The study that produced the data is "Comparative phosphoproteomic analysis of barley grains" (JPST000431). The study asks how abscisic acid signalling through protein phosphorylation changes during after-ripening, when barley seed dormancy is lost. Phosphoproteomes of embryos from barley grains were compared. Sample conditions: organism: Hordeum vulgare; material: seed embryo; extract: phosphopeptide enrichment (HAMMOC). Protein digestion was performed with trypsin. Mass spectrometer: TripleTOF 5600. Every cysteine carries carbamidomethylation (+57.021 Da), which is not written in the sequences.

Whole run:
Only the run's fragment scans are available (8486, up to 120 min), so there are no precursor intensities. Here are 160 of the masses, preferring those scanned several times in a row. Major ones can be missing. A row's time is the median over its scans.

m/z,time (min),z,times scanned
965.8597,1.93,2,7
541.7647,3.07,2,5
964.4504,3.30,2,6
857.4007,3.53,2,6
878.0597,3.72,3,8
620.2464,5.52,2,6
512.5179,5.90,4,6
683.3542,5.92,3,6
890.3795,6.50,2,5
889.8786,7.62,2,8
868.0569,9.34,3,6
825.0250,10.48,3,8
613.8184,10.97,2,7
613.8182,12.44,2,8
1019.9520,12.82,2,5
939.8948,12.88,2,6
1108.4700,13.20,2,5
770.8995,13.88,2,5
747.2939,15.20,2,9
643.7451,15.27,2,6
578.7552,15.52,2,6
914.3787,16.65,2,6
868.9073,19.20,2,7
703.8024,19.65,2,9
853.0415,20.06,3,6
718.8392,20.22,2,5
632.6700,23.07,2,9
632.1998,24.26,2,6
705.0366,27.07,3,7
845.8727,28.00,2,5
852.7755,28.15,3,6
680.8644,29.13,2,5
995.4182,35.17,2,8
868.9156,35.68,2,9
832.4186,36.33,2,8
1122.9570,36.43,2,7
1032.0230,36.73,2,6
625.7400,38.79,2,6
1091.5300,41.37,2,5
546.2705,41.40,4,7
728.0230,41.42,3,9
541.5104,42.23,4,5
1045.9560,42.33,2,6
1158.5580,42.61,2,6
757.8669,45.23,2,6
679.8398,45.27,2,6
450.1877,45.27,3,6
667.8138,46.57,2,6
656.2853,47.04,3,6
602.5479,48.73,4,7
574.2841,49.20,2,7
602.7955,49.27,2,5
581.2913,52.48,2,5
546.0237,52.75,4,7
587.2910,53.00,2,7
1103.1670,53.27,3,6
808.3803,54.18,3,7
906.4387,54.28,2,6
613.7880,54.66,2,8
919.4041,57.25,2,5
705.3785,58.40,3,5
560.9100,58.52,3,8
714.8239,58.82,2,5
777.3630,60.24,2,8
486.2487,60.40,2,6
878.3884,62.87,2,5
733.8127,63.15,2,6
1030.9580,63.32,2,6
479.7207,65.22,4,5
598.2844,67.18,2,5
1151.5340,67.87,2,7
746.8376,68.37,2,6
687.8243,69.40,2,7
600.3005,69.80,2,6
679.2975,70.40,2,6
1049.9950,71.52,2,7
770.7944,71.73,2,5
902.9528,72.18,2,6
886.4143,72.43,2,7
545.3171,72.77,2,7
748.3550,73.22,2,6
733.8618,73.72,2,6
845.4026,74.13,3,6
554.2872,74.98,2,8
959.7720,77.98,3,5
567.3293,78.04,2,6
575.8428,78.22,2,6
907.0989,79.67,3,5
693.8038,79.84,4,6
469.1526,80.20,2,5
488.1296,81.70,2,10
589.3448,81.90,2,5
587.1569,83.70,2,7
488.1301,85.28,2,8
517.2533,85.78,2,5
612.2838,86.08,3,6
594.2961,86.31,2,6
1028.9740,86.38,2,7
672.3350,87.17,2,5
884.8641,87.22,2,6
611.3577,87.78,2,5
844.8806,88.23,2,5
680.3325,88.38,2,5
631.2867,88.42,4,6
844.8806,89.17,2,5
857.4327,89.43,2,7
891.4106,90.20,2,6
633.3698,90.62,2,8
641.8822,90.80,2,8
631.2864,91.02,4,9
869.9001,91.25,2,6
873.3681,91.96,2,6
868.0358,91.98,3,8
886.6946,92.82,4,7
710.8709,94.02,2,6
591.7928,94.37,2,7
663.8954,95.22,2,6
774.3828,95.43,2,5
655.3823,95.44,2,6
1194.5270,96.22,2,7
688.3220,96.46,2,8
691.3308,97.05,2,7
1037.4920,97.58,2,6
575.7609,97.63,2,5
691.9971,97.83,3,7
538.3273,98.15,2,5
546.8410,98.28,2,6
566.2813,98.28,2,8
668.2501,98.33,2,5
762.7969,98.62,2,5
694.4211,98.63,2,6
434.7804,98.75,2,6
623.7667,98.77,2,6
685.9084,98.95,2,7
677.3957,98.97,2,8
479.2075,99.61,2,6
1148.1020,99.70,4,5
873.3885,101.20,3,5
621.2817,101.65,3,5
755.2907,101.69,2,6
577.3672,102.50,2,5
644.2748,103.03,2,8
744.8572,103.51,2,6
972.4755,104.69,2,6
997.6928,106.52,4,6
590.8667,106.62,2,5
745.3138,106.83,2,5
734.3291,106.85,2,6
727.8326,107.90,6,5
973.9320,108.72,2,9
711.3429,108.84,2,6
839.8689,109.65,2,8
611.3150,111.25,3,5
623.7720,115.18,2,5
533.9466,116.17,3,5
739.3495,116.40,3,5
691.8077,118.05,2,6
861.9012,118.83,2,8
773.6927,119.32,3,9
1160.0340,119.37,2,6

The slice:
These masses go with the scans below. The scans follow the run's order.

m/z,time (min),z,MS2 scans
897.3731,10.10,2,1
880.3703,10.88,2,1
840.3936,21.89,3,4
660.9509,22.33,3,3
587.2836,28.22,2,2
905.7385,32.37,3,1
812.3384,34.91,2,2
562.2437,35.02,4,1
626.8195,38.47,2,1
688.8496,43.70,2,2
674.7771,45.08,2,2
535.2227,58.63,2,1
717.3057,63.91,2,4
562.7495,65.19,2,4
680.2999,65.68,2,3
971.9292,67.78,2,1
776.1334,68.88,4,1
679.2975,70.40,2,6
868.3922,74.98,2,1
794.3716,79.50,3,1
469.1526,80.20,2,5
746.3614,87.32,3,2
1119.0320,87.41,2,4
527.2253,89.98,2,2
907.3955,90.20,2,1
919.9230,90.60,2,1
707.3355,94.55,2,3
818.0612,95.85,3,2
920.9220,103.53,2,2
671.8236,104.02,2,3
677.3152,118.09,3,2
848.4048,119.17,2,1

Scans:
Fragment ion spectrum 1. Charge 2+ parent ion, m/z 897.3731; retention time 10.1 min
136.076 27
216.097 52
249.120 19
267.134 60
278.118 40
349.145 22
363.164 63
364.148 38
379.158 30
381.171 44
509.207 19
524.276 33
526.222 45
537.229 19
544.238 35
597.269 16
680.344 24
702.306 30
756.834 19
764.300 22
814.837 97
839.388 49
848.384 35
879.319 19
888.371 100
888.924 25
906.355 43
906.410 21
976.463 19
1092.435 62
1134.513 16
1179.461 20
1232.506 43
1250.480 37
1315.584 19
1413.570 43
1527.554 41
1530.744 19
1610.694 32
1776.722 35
Peak identities: 267.134 = y2 +TF; 381.171 = y3 +N; 544.238 = y4 +Y; 702.306 = y6 +SA; 888.371 = y8 +GE; 524.276 = b5; 906.355 = b9; 1092.435 = b11 +GE; 1179.461 = b12 +S; 1250.480 = b13 +A; 1413.570 = b14 +Y; 764.300 = b15^2 +N; 814.837 = b16^2 +T; 249.120 = y2-18; 363.164 = y3-18; 364.148 = y3-17; 526.222 = y4-18; 597.269 = y5-18; 680.344 = b7-98; 1232.506 = b13-18; 1315.584 = b14-98; 848.384 = prec-98^2; 216.097 = NT internal; 379.158 = YNT internal; 136.076 = Y immonium
Best hit: VISHSS[Phospho]SGAGESAYNTF 0.50; alternatively VISHSSS[Phospho]GAGESAYNTF 0.35; alternatively VISHS[Phospho]SSGAGESAYNTF 0.05
Positional isomers that this scan does not fully resolve.

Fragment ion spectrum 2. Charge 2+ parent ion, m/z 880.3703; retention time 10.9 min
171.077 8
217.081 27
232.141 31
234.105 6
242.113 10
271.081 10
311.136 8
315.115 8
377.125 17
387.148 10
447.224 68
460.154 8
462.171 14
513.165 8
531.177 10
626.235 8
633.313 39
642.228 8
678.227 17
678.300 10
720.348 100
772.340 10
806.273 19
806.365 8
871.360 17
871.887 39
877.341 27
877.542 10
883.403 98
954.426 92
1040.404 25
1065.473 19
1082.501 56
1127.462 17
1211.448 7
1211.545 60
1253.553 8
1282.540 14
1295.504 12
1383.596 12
Peak identities: 232.141 = y2 +GR; 447.224 = y4 +SQ; 633.313 = y5 +W; 720.348 = y6 +S; 883.403 = y7 +Y; 954.426 = y8 +A; 1082.501 = y9 +Q; 1211.545 = y10 +E; 772.340 = y13^2 +CTA; 217.081 = b2 +SE; 678.227 = b6; 877.341 = b8 +QA; 1040.404 = b9 +Y; 1065.473 = y9-17; 460.154 = b4-18; 531.177 = b5-18; 1295.504 = b11-18; 871.360 = prec-18^2
Best hit: SECTAEQAYSWSQGR 0.99

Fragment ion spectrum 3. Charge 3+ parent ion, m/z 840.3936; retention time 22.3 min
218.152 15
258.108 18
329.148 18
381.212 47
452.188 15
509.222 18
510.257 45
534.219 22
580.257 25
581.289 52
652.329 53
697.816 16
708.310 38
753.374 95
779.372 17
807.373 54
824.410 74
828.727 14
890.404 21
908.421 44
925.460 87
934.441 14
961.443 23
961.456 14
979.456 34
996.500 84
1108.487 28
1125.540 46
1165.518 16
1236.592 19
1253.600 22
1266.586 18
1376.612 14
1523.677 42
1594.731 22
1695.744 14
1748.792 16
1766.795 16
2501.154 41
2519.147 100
Peak identities: 218.152 = y2 +AK; 381.212 = y3 +Y; 510.257 = y4 +E; 581.289 = y5 +A; 652.329 = y6 +A; 753.374 = y7 +T; 824.410 = y8 +A; 925.460 = y9 +T; 996.500 = y10 +A; 1125.540 = y11 +E; 1253.600 = y12 +Q; 452.188 = b5; 580.257 = b7 +GA; 708.310 = b8 +Q; 807.373 = b9 +V; 908.421 = b10 +T; 979.456 = b11 +A; 1108.487 = b12 +E; 1165.518 = b13 +G; 1266.586 = b14 +T; 697.816 = b15^2 +Q; 1523.677 = b16 +E; 1594.731 = b17 +A; 1695.744 = b18 +T; 1766.795 = b19 +A; 1236.592 = y12-17; 961.456 = y19-18^2; 890.404 = b10-18; 961.443 = b11-18; 1376.612 = b15-18; 1748.792 = b19-18; 2519.147 = prec; 258.108 = QE internal; 329.148 = QEA internal
Best hit: DAGAHGAQVTAEGTQEATATAAEYAK 0.99

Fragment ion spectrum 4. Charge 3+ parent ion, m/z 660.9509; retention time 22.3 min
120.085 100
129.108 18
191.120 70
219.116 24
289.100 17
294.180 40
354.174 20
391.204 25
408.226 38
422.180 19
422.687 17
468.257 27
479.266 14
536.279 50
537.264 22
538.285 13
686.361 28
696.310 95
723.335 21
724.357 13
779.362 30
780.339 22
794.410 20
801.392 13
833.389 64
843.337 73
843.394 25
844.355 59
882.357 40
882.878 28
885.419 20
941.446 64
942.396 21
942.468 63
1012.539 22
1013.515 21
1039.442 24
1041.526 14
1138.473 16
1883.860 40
Peak identities: 294.180 = y2 +FK; 408.226 = y3 +N; 479.266 = y4 +A; 536.279 = y5 +G; 696.310 = y6 +C; 843.337 = y7 +M[Oxidation]; 422.180 = y7^2; 219.116 = b2 +AF; 686.361 = b6; 1039.442 = b9 +S[Phospho]EG; 1138.473 = b10 +V; 391.204 = y3-17; 941.446 = b9-98; 191.120 = a2; 468.257 = PRVD internal
Best hit: AFPRVDS[Phospho]EGVM[Oxidation]CGANFK 0.99

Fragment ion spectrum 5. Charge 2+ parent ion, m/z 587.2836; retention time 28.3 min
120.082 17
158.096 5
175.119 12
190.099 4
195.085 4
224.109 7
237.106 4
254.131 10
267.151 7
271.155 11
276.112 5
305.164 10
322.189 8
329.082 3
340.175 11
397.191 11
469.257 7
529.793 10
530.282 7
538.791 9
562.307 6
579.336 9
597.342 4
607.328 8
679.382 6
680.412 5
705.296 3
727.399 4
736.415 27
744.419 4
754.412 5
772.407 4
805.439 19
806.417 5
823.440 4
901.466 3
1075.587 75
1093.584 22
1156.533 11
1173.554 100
Peak identities: 175.119 = y1 +R; 322.189 = y2 +F; 469.257 = y3 +F; 679.382 = y5 +PL; 736.415 = y6 +G; 271.155 = b2 +NR; 705.296 = b6; 305.164 = y2-17; 805.439 = y7-98; 340.175 = b3-98; 397.191 = b4-98; 607.328 = b6-98; 754.412 = b7-98; 901.466 = b8-98; 1173.554 = prec; 120.082 = F immonium
Best hit: NRS[Phospho]GPLFFR 0.99

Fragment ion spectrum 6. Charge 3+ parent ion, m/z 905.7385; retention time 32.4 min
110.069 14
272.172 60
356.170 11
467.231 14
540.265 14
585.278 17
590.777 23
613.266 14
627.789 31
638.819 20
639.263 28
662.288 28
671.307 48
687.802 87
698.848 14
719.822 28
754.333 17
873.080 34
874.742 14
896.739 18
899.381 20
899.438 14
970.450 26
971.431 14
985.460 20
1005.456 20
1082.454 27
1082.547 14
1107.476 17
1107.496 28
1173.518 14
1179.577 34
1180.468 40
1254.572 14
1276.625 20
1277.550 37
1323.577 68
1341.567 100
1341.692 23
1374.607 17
Peak identities: 272.172 = y2 +PR; 1277.550 = y11; 1374.607 = y12 +P; 687.802 = y12^2; 613.266 = b5; 970.450 = b9; 1107.496 = b10 +H; 1254.572 = b11 +F; 627.789 = b11^2; 671.307 = b12^2 +S; 719.822 = b13^2 +P; 985.460 = y9-98; 1082.547 = y10-98; 1179.577 = y11-98; 1276.625 = y12-98; 638.819 = y12-98^2; 1323.577 = b12-18; 662.288 = b12-18^2; 1173.518 = b22-98^2; 585.278 = a5; 873.080 = prec-98^3; 356.170 = AHF internal; 110.069 = H immonium
Best hit: FNDHVSAQAHFSPPPPPSEFSS[Phospho]PR 0.75; alternatively FNDHVSAQAHFSPPPPPSEFS[Phospho]SPR 0.05; alternatively FNDHVSAQAHFSPPPPPS[Phospho]EFSSPR 0.05
Positional isomers that this scan does not fully resolve.

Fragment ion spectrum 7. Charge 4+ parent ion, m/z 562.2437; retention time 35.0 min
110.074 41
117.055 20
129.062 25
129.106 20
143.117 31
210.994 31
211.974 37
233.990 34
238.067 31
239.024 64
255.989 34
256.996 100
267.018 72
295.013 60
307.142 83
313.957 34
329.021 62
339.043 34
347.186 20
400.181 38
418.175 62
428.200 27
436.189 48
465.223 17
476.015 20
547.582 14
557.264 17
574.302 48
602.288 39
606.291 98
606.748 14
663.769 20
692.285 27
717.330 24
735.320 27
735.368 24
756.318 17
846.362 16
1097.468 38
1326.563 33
Peak identities: 307.142 = y2 +CK; 436.189 = y3 +E; 606.291 = y5 +GI; 735.320 = y6 +E; 465.223 = b5; 602.288 = b6 +H; 1097.468 = b11; 663.769 = b13^2 +ND; 692.285 = b14^2 +G; 756.318 = b15^2 +Q; 418.175 = y3-18; 717.330 = y6-18; 846.362 = y7-17; 110.074 = H immonium
Best hit: RGGHGHHDEGGNDGQEGIECK 0.90

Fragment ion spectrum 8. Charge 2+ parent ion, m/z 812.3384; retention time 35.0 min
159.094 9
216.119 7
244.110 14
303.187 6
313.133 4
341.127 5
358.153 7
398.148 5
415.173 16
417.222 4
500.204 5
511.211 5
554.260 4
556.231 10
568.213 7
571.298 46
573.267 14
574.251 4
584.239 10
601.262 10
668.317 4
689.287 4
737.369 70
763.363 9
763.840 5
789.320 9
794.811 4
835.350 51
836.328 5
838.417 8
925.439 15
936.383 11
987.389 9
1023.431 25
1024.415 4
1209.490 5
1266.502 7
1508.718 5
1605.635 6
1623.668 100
Peak identities: 417.222 = y3 +NQR; 571.298 = y5 +PG; 835.350 = y7 +PS[Phospho]; 936.383 = y8 +T; 1023.431 = y9 +S; 1209.490 = y10 +W; 244.110 = b2 +GW; 358.153 = b3 +N; 415.173 = b4 +G; 601.262 = b5 +W; 554.260 = y5-17; 737.369 = y7-98; 838.417 = y8-98; 925.439 = y9-98; 341.127 = b3-17; 398.148 = b4-17; 763.363 = prec-98^2; 1623.668 = prec; 159.094 = W immonium
Best hit: GWNGWSTPS[Phospho]PGNQR 0.99

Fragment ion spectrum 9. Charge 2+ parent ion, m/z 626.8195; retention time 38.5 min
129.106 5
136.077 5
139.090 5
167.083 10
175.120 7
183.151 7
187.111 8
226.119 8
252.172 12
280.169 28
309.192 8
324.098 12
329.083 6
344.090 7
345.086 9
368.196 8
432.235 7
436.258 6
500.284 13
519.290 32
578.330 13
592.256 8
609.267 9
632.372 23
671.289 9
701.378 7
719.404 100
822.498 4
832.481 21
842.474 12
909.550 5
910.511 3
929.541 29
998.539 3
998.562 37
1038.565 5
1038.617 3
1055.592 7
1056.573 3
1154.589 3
Peak identities: 175.120 = y1 +R; 519.290 = y5; 632.372 = y6 +L; 719.404 = y7 +S; 832.481 = y8 +I; 929.541 = y9 +P; 324.098 = b3 +VGS[Phospho]; 998.562 = y10-98; 1055.592 = y11-98; 226.119 = b3-98; 436.258 = b5-98
Best hit: VGS[Phospho]PISLSSGLR 0.99

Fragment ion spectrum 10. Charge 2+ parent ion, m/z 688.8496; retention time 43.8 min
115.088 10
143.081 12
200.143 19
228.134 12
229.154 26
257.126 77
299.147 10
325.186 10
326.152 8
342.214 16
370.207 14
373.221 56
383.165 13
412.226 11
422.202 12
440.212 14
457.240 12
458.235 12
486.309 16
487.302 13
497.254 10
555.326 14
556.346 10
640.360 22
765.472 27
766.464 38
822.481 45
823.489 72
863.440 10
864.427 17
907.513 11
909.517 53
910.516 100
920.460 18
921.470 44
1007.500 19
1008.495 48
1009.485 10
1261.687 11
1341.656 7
Peak identities: 373.221 = y3 +PTR; 486.309 = y4 +L; 863.440 = y7 +PLS[Phospho]; 920.460 = y8 +G; 1007.500 = y9 +S; 143.081 = b2 +AA; 257.126 = b3 +N; 370.207 = b4 +L; 457.240 = b5 +S; 555.326 = y5-98; 765.472 = y7-98; 822.481 = y8-98; 909.517 = y9-98; 440.212 = b5-17; 115.088 = a2; 342.214 = a4; 228.134 = NL internal
Best hit: AANLSGPLS[Phospho]LPTR 0.99

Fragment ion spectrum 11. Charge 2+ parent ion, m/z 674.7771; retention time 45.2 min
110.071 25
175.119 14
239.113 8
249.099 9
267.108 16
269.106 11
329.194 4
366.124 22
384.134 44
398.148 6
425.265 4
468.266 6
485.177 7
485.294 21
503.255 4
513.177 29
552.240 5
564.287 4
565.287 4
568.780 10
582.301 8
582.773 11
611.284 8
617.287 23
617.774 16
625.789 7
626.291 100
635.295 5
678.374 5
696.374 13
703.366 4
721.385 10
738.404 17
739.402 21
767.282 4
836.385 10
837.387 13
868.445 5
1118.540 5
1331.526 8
Peak identities: 175.119 = y1 +R; 485.294 = y4 +PGR; 836.385 = y7 +PSS[Phospho]; 384.134 = b3 +DMH; 513.177 = b4 +E; 468.266 = y4-17; 738.404 = y7-98; 366.124 = b3-18; 625.789 = prec-98^2; 398.148 = MHE internal; 110.071 = H immonium
Best hit: DMHEPSS[Phospho]PGRR 0.75; alternatively DMHEPS[Phospho]SPGRR 0.15
Positional isomers that this scan does not fully resolve.

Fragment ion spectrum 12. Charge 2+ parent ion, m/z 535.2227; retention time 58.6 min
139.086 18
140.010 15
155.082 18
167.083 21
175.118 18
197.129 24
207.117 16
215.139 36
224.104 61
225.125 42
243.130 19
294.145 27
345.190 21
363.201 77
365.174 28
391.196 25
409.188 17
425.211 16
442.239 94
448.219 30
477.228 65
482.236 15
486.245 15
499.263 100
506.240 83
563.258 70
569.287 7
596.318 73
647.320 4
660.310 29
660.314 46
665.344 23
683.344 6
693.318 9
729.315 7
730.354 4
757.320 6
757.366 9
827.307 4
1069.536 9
Peak identities: 175.118 = y1 +R; 409.188 = y3 +SM[Oxidation]; 506.240 = y4 +P; 563.258 = y5 +G; 660.314 = y6 +P; 827.307 = y7 +S[Phospho]; 243.130 = b2 +EL; 442.239 = y4-64; 499.263 = y5-64; 365.174 = y7-98^2; 225.125 = b2-18; 215.139 = a2
Best hit: ELS[Phospho]PGPSM[Oxidation]R 0.99

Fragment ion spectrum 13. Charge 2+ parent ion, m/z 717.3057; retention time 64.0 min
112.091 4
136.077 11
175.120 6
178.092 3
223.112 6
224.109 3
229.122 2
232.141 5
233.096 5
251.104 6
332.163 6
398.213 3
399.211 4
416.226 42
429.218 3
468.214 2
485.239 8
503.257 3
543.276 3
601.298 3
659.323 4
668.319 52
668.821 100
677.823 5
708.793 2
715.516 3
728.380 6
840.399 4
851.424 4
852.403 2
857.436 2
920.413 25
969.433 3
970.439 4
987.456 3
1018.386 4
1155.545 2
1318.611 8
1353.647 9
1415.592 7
Peak identities: 175.120 = y1 +R; 232.141 = y2 +G; 416.226 = y4 +PS; 251.104 = b2 +YS; 1018.386 = b8; 398.213 = y4-18; 728.380 = y7-98; 429.218 = y8-98^2; 543.276 = y10-98^2; 332.163 = b3-18; 920.413 = b8-98; 668.319 = prec-98^2; 708.793 = prec-17^2; 136.077 = Y immonium
Best hit: YSVEESRS[Phospho]PSGR 0.80; alternatively YSVEES[Phospho]RSPSGR 0.20
Positional isomers that this scan does not fully resolve.

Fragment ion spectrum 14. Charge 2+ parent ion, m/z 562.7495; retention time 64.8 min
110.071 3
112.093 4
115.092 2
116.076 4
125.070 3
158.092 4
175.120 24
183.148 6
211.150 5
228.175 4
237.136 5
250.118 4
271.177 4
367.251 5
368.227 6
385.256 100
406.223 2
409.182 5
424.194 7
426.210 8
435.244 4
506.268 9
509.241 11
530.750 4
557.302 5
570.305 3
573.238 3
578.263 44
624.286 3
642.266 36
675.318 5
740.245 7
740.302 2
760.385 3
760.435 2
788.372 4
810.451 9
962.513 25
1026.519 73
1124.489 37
Peak identities: 175.120 = y1 +R; 385.256 = y3 +PL; 557.302 = y5 +GD; 810.451 = y7 +PR; 740.245 = b6; 158.092 = y1-17; 271.177 = y2-17; 368.227 = y3-17; 642.266 = b6-98; 530.750 = prec-64^2; 1124.489 = prec; 426.210 = PRGD internal
Best hit: S[Phospho]M[Oxidation]PRGDPLR 0.99

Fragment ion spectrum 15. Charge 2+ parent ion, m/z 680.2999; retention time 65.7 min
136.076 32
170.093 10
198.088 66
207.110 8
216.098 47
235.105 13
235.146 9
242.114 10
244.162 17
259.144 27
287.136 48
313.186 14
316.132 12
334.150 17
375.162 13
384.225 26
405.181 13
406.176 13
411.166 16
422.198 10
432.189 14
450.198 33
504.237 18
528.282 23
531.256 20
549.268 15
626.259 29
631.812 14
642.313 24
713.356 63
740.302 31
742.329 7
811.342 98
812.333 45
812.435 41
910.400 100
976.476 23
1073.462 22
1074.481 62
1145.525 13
Peak identities: 244.162 = y2 +PK; 411.166 = y3 +S[Phospho]; 626.259 = y6 +GSA; 740.302 = y7 +N; 811.342 = y8 +A; 406.176 = y8^2; 910.400 = y9 +V; 1073.462 = y10 +Y; 216.098 = b3 +GSA; 287.136 = b4 +A; 450.198 = b5 +Y; 549.268 = b6 +V; 313.186 = y3-98; 384.225 = y4-98; 528.282 = y6-98; 642.313 = y7-98; 713.356 = y8-98; 812.435 = y9-98; 198.088 = b3-18; 432.189 = b5-18; 531.256 = b6-18; 136.076 = Y immonium
Best hit: GSAAYVANGSAS[Phospho]PK 0.99

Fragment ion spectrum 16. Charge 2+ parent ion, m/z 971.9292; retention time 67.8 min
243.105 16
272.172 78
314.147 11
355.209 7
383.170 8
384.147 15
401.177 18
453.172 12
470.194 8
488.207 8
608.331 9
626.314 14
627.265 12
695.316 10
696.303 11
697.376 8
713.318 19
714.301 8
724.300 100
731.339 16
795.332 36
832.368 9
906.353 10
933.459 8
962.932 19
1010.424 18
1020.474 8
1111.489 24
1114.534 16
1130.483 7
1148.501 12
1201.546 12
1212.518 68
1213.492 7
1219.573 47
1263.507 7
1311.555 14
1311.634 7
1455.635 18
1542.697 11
Peak identities: 272.172 = y2 +PR; 724.300 = y6; 795.332 = y7 +A; 1010.424 = y9 +SQ; 1111.489 = y10 +T; 1212.518 = y11 +T; 1455.635 = y14 +GSV; 1542.697 = y15 +S; 243.105 = b3 +GAN; 314.147 = b4 +A; 401.177 = b5 +S; 488.207 = b6 +S; 731.339 = b9 +GSV; 832.368 = b10 +T; 1020.474 = b12 +TS; 1148.501 = b13 +Q; 1219.573 = b14 +A; 355.209 = y3-98; 626.314 = y6-98; 697.376 = y7-98; 1114.534 = y11-98; 383.170 = b5-18; 384.147 = b5-17; 470.194 = b6-18; 713.318 = b9-18; 714.301 = b9-17; 1201.546 = b14-18; 962.932 = prec-18^2
Best hit: GANASSGSVTTSQAPSST[Phospho]PR 0.95

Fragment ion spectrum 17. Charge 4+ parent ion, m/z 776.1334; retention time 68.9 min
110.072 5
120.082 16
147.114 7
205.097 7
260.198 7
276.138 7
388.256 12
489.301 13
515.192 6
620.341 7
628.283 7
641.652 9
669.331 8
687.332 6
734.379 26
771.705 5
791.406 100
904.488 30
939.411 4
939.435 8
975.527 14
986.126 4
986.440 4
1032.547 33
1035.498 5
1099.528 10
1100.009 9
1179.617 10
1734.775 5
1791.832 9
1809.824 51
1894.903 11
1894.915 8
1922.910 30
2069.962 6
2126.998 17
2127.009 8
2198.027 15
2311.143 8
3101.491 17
Peak identities: 147.114 = y1 +K; 260.198 = y2 +I; 388.256 = y4 +GA; 489.301 = y5 +T; 620.341 = y6 +M; 734.379 = y7 +N; 791.406 = y8 +G; 904.488 = y9 +L; 975.527 = y10 +A; 1032.547 = y11 +G; 1179.617 = y12 +F; 687.332 = b7; 939.435 = b9 +HD; 1809.824 = b18; 1922.910 = b19 +L; 641.652 = b19^3; 2069.962 = b20 +F; 1035.498 = b20^2; 2126.998 = b21 +G; 2198.027 = b22 +A; 1099.528 = b22^2; 2311.143 = b23 +L; 669.331 = b7-18; 1734.775 = b17-18; 1791.832 = b18-18; 1894.915 = a19; 205.097 = FG internal; 110.072 = H immonium; 120.082 = F immonium
Best hit: ARETAGTHDADRGQQGTGLFGALGNMTGAIK 0.90

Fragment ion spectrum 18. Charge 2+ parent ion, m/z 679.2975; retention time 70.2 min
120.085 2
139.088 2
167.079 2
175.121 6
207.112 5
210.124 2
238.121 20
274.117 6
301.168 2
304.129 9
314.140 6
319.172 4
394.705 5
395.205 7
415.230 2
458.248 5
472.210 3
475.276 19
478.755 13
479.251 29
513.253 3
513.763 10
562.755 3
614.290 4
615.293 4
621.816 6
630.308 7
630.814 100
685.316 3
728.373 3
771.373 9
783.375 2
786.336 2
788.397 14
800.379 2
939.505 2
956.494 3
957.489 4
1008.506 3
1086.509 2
Peak identities: 175.121 = y1 +R; 475.276 = y4 +SGR; 788.397 = y7 +PTD; 394.705 = y7^2; 956.494 = y9 +PA; 478.755 = y9^2; 458.248 = y4-17; 771.373 = y7-17; 513.253 = y10-98^2; 304.129 = b3-98; 207.112 = a2; 630.308 = prec-98^2; 614.290 = PTDSGR internal
Best hit: SFS[Phospho]PAPTDSGRR 0.80; alternatively S[Phospho]FSPAPTDSGRR 0.10
Positional isomers that this scan does not fully resolve.

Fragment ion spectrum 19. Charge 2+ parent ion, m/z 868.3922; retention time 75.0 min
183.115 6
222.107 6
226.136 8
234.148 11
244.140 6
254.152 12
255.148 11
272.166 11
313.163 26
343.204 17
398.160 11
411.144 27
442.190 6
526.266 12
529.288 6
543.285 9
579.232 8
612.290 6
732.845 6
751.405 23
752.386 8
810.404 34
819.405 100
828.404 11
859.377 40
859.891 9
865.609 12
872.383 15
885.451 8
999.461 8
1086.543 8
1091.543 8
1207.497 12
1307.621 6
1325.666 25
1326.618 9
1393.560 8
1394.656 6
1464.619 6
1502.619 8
Peak identities: 343.204 = y3 +APR; 543.285 = y5 +AE; 885.451 = y9; 1086.543 = y11 +SN; 1325.666 = y14 +PAA; 244.140 = b2 +SR; 411.144 = b3 +S[Phospho]; 579.232 = b5 +PA; 1393.560 = b14; 1464.619 = b15 +A; 255.148 = y2-17; 526.266 = y5-17; 1307.621 = y14-18; 1394.656 = y15-98; 313.163 = b3-98; 819.405 = prec-98^2; 859.377 = prec-18^2; 859.891 = prec-17^2
Best hit: SRS[Phospho]PAASNAAAEAEAPR 0.90

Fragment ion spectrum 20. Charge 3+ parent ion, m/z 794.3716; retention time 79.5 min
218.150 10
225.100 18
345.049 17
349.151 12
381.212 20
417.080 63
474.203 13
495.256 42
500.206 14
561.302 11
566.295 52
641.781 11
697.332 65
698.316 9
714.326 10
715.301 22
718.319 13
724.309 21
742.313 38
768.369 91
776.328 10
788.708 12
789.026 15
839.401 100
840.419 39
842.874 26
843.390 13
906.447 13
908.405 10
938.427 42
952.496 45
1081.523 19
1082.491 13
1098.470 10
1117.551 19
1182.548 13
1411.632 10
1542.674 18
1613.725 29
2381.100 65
Peak identities: 218.150 = y2 +AK; 381.212 = y3 +Y; 495.256 = y4 +N; 566.295 = y5 +A; 697.332 = y6 +M; 768.369 = y7 +A; 839.401 = y8 +A; 952.496 = y9 +L; 1081.523 = y10 +E; 225.100 = b2 +SH; 742.313 = b7; 938.427 = b9 +PV; 1098.470 = b10 +C; 715.301 = b13^2 +TTE; 1542.674 = b14 +L; 1613.725 = b15 +A; 842.874 = b16^2 +A; 908.405 = b17^2 +M; 1082.491 = b20^2 +ANY; 724.309 = b7-18; 641.781 = b12-18^2; 788.708 = prec-17^3; 2381.100 = prec; 349.151 = ANY internal
Best hit: SHPGDFTPVCTTELAAMANYAK 0.99

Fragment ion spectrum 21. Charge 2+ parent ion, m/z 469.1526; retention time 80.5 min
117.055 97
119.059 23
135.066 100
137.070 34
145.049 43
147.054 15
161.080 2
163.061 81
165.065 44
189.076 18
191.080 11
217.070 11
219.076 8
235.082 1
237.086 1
Peak identities: none made
Best hit: no peptide assigned

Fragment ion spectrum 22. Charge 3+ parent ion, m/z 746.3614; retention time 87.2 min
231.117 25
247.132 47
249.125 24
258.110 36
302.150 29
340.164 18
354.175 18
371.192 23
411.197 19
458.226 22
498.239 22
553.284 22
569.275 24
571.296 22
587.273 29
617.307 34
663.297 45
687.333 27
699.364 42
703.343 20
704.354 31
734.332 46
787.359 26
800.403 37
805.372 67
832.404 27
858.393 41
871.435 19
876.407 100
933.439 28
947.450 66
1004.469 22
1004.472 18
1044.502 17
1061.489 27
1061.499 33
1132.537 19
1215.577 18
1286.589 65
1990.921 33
Peak identities: 247.132 = y2 +ID; 617.307 = y5 +LQE; 704.354 = y6 +S; 832.404 = y8 +GA; 933.439 = y9 +T; 1004.472 = y10 +A; 249.125 = b2 +FT; 663.297 = b6; 734.332 = b7 +A; 805.372 = b8 +A; 876.407 = b9 +A; 947.450 = b10 +A; 1004.469 = b11 +G; 1061.489 = b12 +G; 1132.537 = b13 +A; 1990.921 = b22; 231.117 = b2-18; 302.150 = b3-18; 787.359 = b8-18; 858.393 = b9-18; 1215.577 = b14-18; 1286.589 = b15-18; 258.110 = QE internal; 371.192 = LQE internal; 458.226 = SLQE internal
Best hit: FTAEDVAAAAGGATATGASLQEID 0.90

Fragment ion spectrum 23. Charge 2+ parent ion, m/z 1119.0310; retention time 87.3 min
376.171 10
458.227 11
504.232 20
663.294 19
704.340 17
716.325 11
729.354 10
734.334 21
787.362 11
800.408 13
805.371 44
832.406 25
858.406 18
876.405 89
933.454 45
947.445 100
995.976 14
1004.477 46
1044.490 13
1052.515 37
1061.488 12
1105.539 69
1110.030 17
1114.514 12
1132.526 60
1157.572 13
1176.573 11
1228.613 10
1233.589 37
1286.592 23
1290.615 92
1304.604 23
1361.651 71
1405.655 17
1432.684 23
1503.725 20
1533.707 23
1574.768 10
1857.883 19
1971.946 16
The same neutral mass as scan 22, at another charge and at about the same time. Shared peaks include scan 22's b9, b10, b11, b12, b13, y6, y8 and y9.
Peak identities: 376.171 = y3 +EID; 504.232 = y4 +Q; 704.340 = y6 +SL; 832.406 = y8 +GA; 933.454 = y9 +T; 1105.539 = y11 +TA; 1176.573 = y12 +A; 1290.615 = y14 +GG; 1361.651 = y15 +A; 1432.684 = y16 +A; 1503.725 = y17 +A; 1574.768 = y18 +A; 663.294 = b6; 734.334 = b7 +A; 805.371 = b8 +A; 876.405 = b9 +A; 947.445 = b10 +A; 1004.477 = b11 +G; 1061.488 = b12 +G; 1132.526 = b13 +A; 1233.589 = b14 +T; 1304.604 = b15 +A; 1405.655 = b16 +T; 1533.707 = b18 +GA; 1971.946 = y22-17; 716.325 = b7-18; 787.362 = b8-18; 858.406 = b9-18; 1114.514 = b13-18; 1286.592 = b15-18; 1110.030 = prec-18^2; 458.227 = SLQE internal
Best hit: FTAEDVAAAAGGATATGASLQEID 0.99

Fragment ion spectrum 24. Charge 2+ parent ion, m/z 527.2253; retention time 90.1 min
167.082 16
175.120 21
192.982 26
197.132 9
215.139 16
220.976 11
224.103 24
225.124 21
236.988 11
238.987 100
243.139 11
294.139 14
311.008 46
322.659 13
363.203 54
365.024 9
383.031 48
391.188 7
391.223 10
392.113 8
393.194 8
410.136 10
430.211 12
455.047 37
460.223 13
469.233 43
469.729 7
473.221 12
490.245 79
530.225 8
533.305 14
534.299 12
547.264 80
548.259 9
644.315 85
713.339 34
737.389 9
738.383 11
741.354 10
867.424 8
Against scan 12, the neutral mass is about 15.99 Da lighter. Recurring here: that scan's y1. Moved by the same mass: scan 12's y3 to 393.194, y4 to 490.245, y5 to 547.264, y6 to 644.315.
Peak identities: 175.120 = y1 +R; 393.194 = y3 +SM; 490.245 = y4 +P; 547.264 = y5 +G; 644.315 = y6 +P; 322.659 = y6^2; 243.139 = b2 +EL; 410.136 = b3 +S[Phospho]; 473.221 = y4-17; 713.339 = y7-98; 225.124 = b2-18; 215.139 = a2
Best hit: ELS[Phospho]PGPSMR 0.99

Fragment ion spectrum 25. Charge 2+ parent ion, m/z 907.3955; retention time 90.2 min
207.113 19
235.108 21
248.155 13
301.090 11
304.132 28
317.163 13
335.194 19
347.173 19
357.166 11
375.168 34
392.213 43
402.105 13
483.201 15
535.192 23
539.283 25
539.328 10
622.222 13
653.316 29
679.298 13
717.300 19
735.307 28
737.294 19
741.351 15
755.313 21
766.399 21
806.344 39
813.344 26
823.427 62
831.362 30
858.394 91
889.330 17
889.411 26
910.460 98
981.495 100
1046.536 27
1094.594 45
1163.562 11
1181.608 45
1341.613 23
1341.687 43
Peak identities: 335.194 = y3 +STK; 392.213 = y4 +G; 539.283 = y5 +F; 653.316 = y6 +N; 766.399 = y7 +L; 823.427 = y8 +G; 910.460 = y9 +S; 981.495 = y10 +A; 1094.594 = y11 +L; 1181.608 = y12 +S; 235.108 = b2 +SF; 402.105 = b3 +S[Phospho]; 741.351 = y15-98^2; 304.132 = b3-98; 375.168 = b4-98; 535.192 = b5-98; 622.222 = b6-98; 735.307 = b7-98; 806.344 = b8-98; 207.113 = a2; 858.394 = prec-98^2
Best hit: SFS[Phospho]ACSLASGLNFGSTK 0.98

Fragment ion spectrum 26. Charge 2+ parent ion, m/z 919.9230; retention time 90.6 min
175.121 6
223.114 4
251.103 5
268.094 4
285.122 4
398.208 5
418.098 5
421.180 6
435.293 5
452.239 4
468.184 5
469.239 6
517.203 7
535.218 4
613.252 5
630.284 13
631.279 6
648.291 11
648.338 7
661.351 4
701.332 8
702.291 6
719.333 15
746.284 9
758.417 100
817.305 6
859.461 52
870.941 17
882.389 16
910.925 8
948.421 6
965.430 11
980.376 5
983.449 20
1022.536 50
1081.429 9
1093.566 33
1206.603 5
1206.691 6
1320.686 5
Peak identities: 175.121 = y1 +R; 758.417 = y6; 859.461 = y7 +T; 1022.536 = y8 +Y; 1093.566 = y9 +A; 1320.686 = y11 +NL; 251.103 = b2 +SY; 418.098 = b3 +S[Phospho]; 746.284 = b6 +TNL; 817.305 = b7 +A; 980.376 = b8 +Y; 1081.429 = b9 +T; 535.218 = b5-98; 648.291 = b6-98; 719.333 = b7-98; 882.389 = b8-98; 983.449 = b9-98; 870.941 = prec-98^2; 910.925 = prec-18^2
Best hit: SYS[Phospho]TNLAYTPPEFLR 0.70; alternatively SYST[Phospho]NLAYTPPEFLR 0.15; alternatively S[Phospho]YSTNLAYTPPEFLR 0.15
Positional isomers that this scan does not fully resolve.

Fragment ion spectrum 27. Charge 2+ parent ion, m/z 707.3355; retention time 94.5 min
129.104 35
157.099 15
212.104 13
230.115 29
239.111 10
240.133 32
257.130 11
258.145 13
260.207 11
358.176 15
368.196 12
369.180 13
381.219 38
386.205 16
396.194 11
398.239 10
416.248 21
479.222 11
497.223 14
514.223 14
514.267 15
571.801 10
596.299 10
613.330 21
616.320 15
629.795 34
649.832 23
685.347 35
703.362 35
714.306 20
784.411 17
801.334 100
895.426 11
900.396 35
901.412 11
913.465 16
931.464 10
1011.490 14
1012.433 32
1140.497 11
Peak identities: 514.223 = y4; 714.306 = y6 +AE; 801.334 = y7 +S; 900.396 = y8 +V; 157.099 = b2 +GV; 258.145 = b3 +T; 386.205 = b4 +Q; 514.267 = b5 +Q; 613.330 = b6 +V; 416.248 = y4-98; 616.320 = y6-98; 703.362 = y7-98; 240.133 = b3-18; 368.196 = b4-18; 369.180 = b4-17; 596.299 = b6-17; 129.104 = a2; 212.104 = TQ-18 internal; 230.115 = TQ internal
Best hit: GVTQQVSAESS[Phospho]LK 0.55; alternatively GVTQQVSAES[Phospho]SLK 0.45
Positional isomers that this scan does not fully resolve.

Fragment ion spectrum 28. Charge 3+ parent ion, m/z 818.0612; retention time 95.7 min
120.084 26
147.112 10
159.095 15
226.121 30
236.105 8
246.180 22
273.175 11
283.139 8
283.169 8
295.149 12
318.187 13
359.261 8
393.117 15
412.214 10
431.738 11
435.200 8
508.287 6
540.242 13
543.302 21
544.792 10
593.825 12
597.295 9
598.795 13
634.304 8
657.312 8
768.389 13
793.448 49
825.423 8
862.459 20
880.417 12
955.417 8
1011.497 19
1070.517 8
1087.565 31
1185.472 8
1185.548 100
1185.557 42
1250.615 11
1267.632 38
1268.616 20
Peak identities: 147.112 = y1 +K; 246.180 = y2 +V; 359.261 = y3 +I; 793.448 = y7; 1185.557 = y10 +PQS[Phospho]; 657.312 = y12^2 +GA; 318.187 = b3 +IGF; 543.302 = b5 +PQ; 768.389 = b8 +GPA; 825.423 = b9 +G; 1011.497 = b10 +W; 1267.632 = b13 +QGA; 862.459 = y8-98; 431.738 = y8-98^2; 1087.565 = y10-98; 1250.615 = b13-17; 283.139 = PQG internal; 393.117 = PQS[Phospho] internal; 120.084 = F immonium
Best hit: IGFPQGPAGWQGAPQS[Phospho]PSSYIVK 0.99

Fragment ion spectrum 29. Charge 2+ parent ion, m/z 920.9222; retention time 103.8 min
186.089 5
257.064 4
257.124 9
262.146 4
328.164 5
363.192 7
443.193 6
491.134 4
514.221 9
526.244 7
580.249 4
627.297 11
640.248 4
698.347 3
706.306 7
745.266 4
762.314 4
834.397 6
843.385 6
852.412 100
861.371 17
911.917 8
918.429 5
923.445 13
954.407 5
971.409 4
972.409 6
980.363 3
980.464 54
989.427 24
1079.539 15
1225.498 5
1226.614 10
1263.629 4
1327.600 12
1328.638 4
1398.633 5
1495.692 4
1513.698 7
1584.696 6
Peak identities: 363.192 = y3 +TDK; 526.244 = y4 +Y; 627.297 = y5 +T; 698.347 = y6 +A; 852.412 = y8 +PG; 923.445 = y9 +A; 980.464 = y10 +G; 1079.539 = y11 +V; 1327.600 = y13 +TM[Oxidation]; 1398.633 = y14 +A; 1513.698 = y15 +D; 1584.696 = y16 +A; 186.089 = b2 +NA; 257.124 = b3 +A; 328.164 = b4 +A; 443.193 = b5 +D; 514.221 = b6 +A; 762.314 = b8 +TM[Oxidation]; 861.371 = b9 +V; 989.427 = b11 +GA; 834.397 = y8-18; 1495.692 = y15-18; 971.409 = b11-18; 972.409 = b11-17; 911.917 = prec-18^2
Best hit: NAAADATM[Oxidation]VGAPGATYTDK 0.99

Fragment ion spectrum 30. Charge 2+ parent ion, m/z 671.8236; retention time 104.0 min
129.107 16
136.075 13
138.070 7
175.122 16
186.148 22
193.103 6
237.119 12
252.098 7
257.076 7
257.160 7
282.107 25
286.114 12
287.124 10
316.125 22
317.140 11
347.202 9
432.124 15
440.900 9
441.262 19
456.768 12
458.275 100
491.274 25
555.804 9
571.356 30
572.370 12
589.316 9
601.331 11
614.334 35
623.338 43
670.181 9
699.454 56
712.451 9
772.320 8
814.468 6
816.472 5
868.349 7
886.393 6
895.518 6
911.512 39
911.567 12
Peak identities: 175.122 = y1 +R; 458.275 = y4 +PSV; 571.356 = y5 +L; 699.454 = y6 +K; 814.468 = y7 +D; 432.124 = b3 +YTS[Phospho]; 257.160 = y2-17; 868.349 = b7-17; 237.119 = a2; 136.075 = Y immonium
Best hit: YTS[Phospho]PDKLPSVR 0.45; alternatively YT[Phospho]SPDKLPSVR 0.35; alternatively Y[Phospho]TSPDKLPSVR 0.15
Positional isomers that this scan does not fully resolve.

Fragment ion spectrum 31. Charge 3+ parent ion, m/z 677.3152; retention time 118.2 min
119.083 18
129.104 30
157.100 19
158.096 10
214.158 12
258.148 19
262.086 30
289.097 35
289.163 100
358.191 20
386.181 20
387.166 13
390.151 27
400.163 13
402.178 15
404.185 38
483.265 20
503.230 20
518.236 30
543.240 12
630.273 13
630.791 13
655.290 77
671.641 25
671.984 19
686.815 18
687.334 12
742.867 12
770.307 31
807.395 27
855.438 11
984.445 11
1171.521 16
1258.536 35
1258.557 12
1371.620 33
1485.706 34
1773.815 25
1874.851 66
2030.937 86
Peak identities: 289.163 = y3 +GGR; 404.185 = y4 +N[Deamidated]; 518.236 = y5 +N; 655.290 = y6 +H; 770.307 = y7 +D; 1171.521 = y11; 1258.536 = y12 +S; 1371.620 = y13 +I; 742.867 = y14^2 +L; 157.100 = b2 +GV; 258.148 = b3 +T; 386.181 = y4-18; 387.166 = y4-17; 400.163 = b4-18; 129.104 = a2; 671.641 = prec-17^3; 262.086 = TC internal; 289.097 = CQ internal; 503.230 = TCQL internal
Best hit: GVTCQLISSTNVDHNN[Deamidated]GGR 0.98

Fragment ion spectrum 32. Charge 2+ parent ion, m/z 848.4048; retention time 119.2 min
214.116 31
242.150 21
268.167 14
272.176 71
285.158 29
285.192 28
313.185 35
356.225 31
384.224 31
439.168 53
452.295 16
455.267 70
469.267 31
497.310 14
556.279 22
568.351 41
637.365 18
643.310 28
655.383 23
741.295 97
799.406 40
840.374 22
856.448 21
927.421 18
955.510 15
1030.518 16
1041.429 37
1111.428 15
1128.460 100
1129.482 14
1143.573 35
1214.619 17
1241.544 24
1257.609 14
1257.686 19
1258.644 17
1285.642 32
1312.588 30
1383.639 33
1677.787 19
Peak identities: 272.176 = y2 +PR; 439.168 = y3 +S[Phospho]; 741.295 = y6 +SSQ; 840.374 = y7 +V; 1041.429 = y9 +NS; 1128.460 = y10 +S; 1241.544 = y11 +L; 1312.588 = y12 +A; 1383.639 = y13 +A; 214.116 = b3 +AAA; 313.185 = b4 +V; 384.224 = b5 +A; 455.267 = b6 +A; 568.351 = b7 +L; 655.383 = b8 +S; 856.448 = b10 +NS; 955.510 = b11 +V; 556.279 = y5-98; 643.310 = y6-98; 1111.428 = y10-17; 1143.573 = y11-98; 1214.619 = y12-98; 1285.642 = y13-98; 637.365 = b8-18; 285.192 = a4; 799.406 = prec-98^2; 242.150 = AAV internal
Best hit: AAAVAALSNSVSSQS[Phospho]PR 0.95

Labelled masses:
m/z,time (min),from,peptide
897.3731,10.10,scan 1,VISHSS[Phospho]SGAGESAYNTF (site uncertain)
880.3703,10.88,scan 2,SECTAEQAYSWSQGR
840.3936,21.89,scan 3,DAGAHGAQVTAEGTQEATATAAEYAK
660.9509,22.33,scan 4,AFPRVDS[Phospho]EGVM[Oxidation]CGANFK
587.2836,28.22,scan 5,NRS[Phospho]GPLFFR
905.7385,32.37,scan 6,FNDHVSAQAHFSPPPPPSEFSS[Phospho]PR (site uncertain)
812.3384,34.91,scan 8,GWNGWSTPS[Phospho]PGNQR
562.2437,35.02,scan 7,RGGHGHHDEGGNDGQEGIECK
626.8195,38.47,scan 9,VGS[Phospho]PISLSSGLR
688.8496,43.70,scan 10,AANLSGPLS[Phospho]LPTR
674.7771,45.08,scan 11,DMHEPSS[Phospho]PGRR (site uncertain)
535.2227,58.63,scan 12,ELS[Phospho]PGPSM[Oxidation]R
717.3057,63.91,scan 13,YSVEESRS[Phospho]PSGR (site uncertain)
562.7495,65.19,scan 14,S[Phospho]M[Oxidation]PRGDPLR
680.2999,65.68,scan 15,GSAAYVANGSAS[Phospho]PK
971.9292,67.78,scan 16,GANASSGSVTTSQAPSST[Phospho]PR
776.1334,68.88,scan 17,ARETAGTHDADRGQQGTGLFGALGNMTGAIK
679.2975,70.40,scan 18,SFS[Phospho]PAPTDSGRR (site uncertain)
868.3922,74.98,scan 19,SRS[Phospho]PAASNAAAEAEAPR
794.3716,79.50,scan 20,SHPGDFTPVCTTELAAMANYAK
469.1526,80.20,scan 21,unassigned
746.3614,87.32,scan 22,FTAEDVAAAAGGATATGASLQEID
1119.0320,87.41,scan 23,FTAEDVAAAAGGATATGASLQEID
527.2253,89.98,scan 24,ELS[Phospho]PGPSMR
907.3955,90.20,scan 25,SFS[Phospho]ACSLASGLNFGSTK
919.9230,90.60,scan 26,SYS[Phospho]TNLAYTPPEFLR (site uncertain)
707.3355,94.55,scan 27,GVTQQVSAESS[Phospho]LK (site uncertain)
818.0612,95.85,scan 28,IGFPQGPAGWQGAPQS[Phospho]PSSYIVK
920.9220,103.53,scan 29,NAAADATM[Oxidation]VGAPGATYTDK
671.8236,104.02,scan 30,YTS[Phospho]PDKLPSVR (site uncertain)
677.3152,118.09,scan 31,GVTCQLISSTNVDHNN[Deamidated]GGR
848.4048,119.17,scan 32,AAAVAALSNSVSSQS[Phospho]PR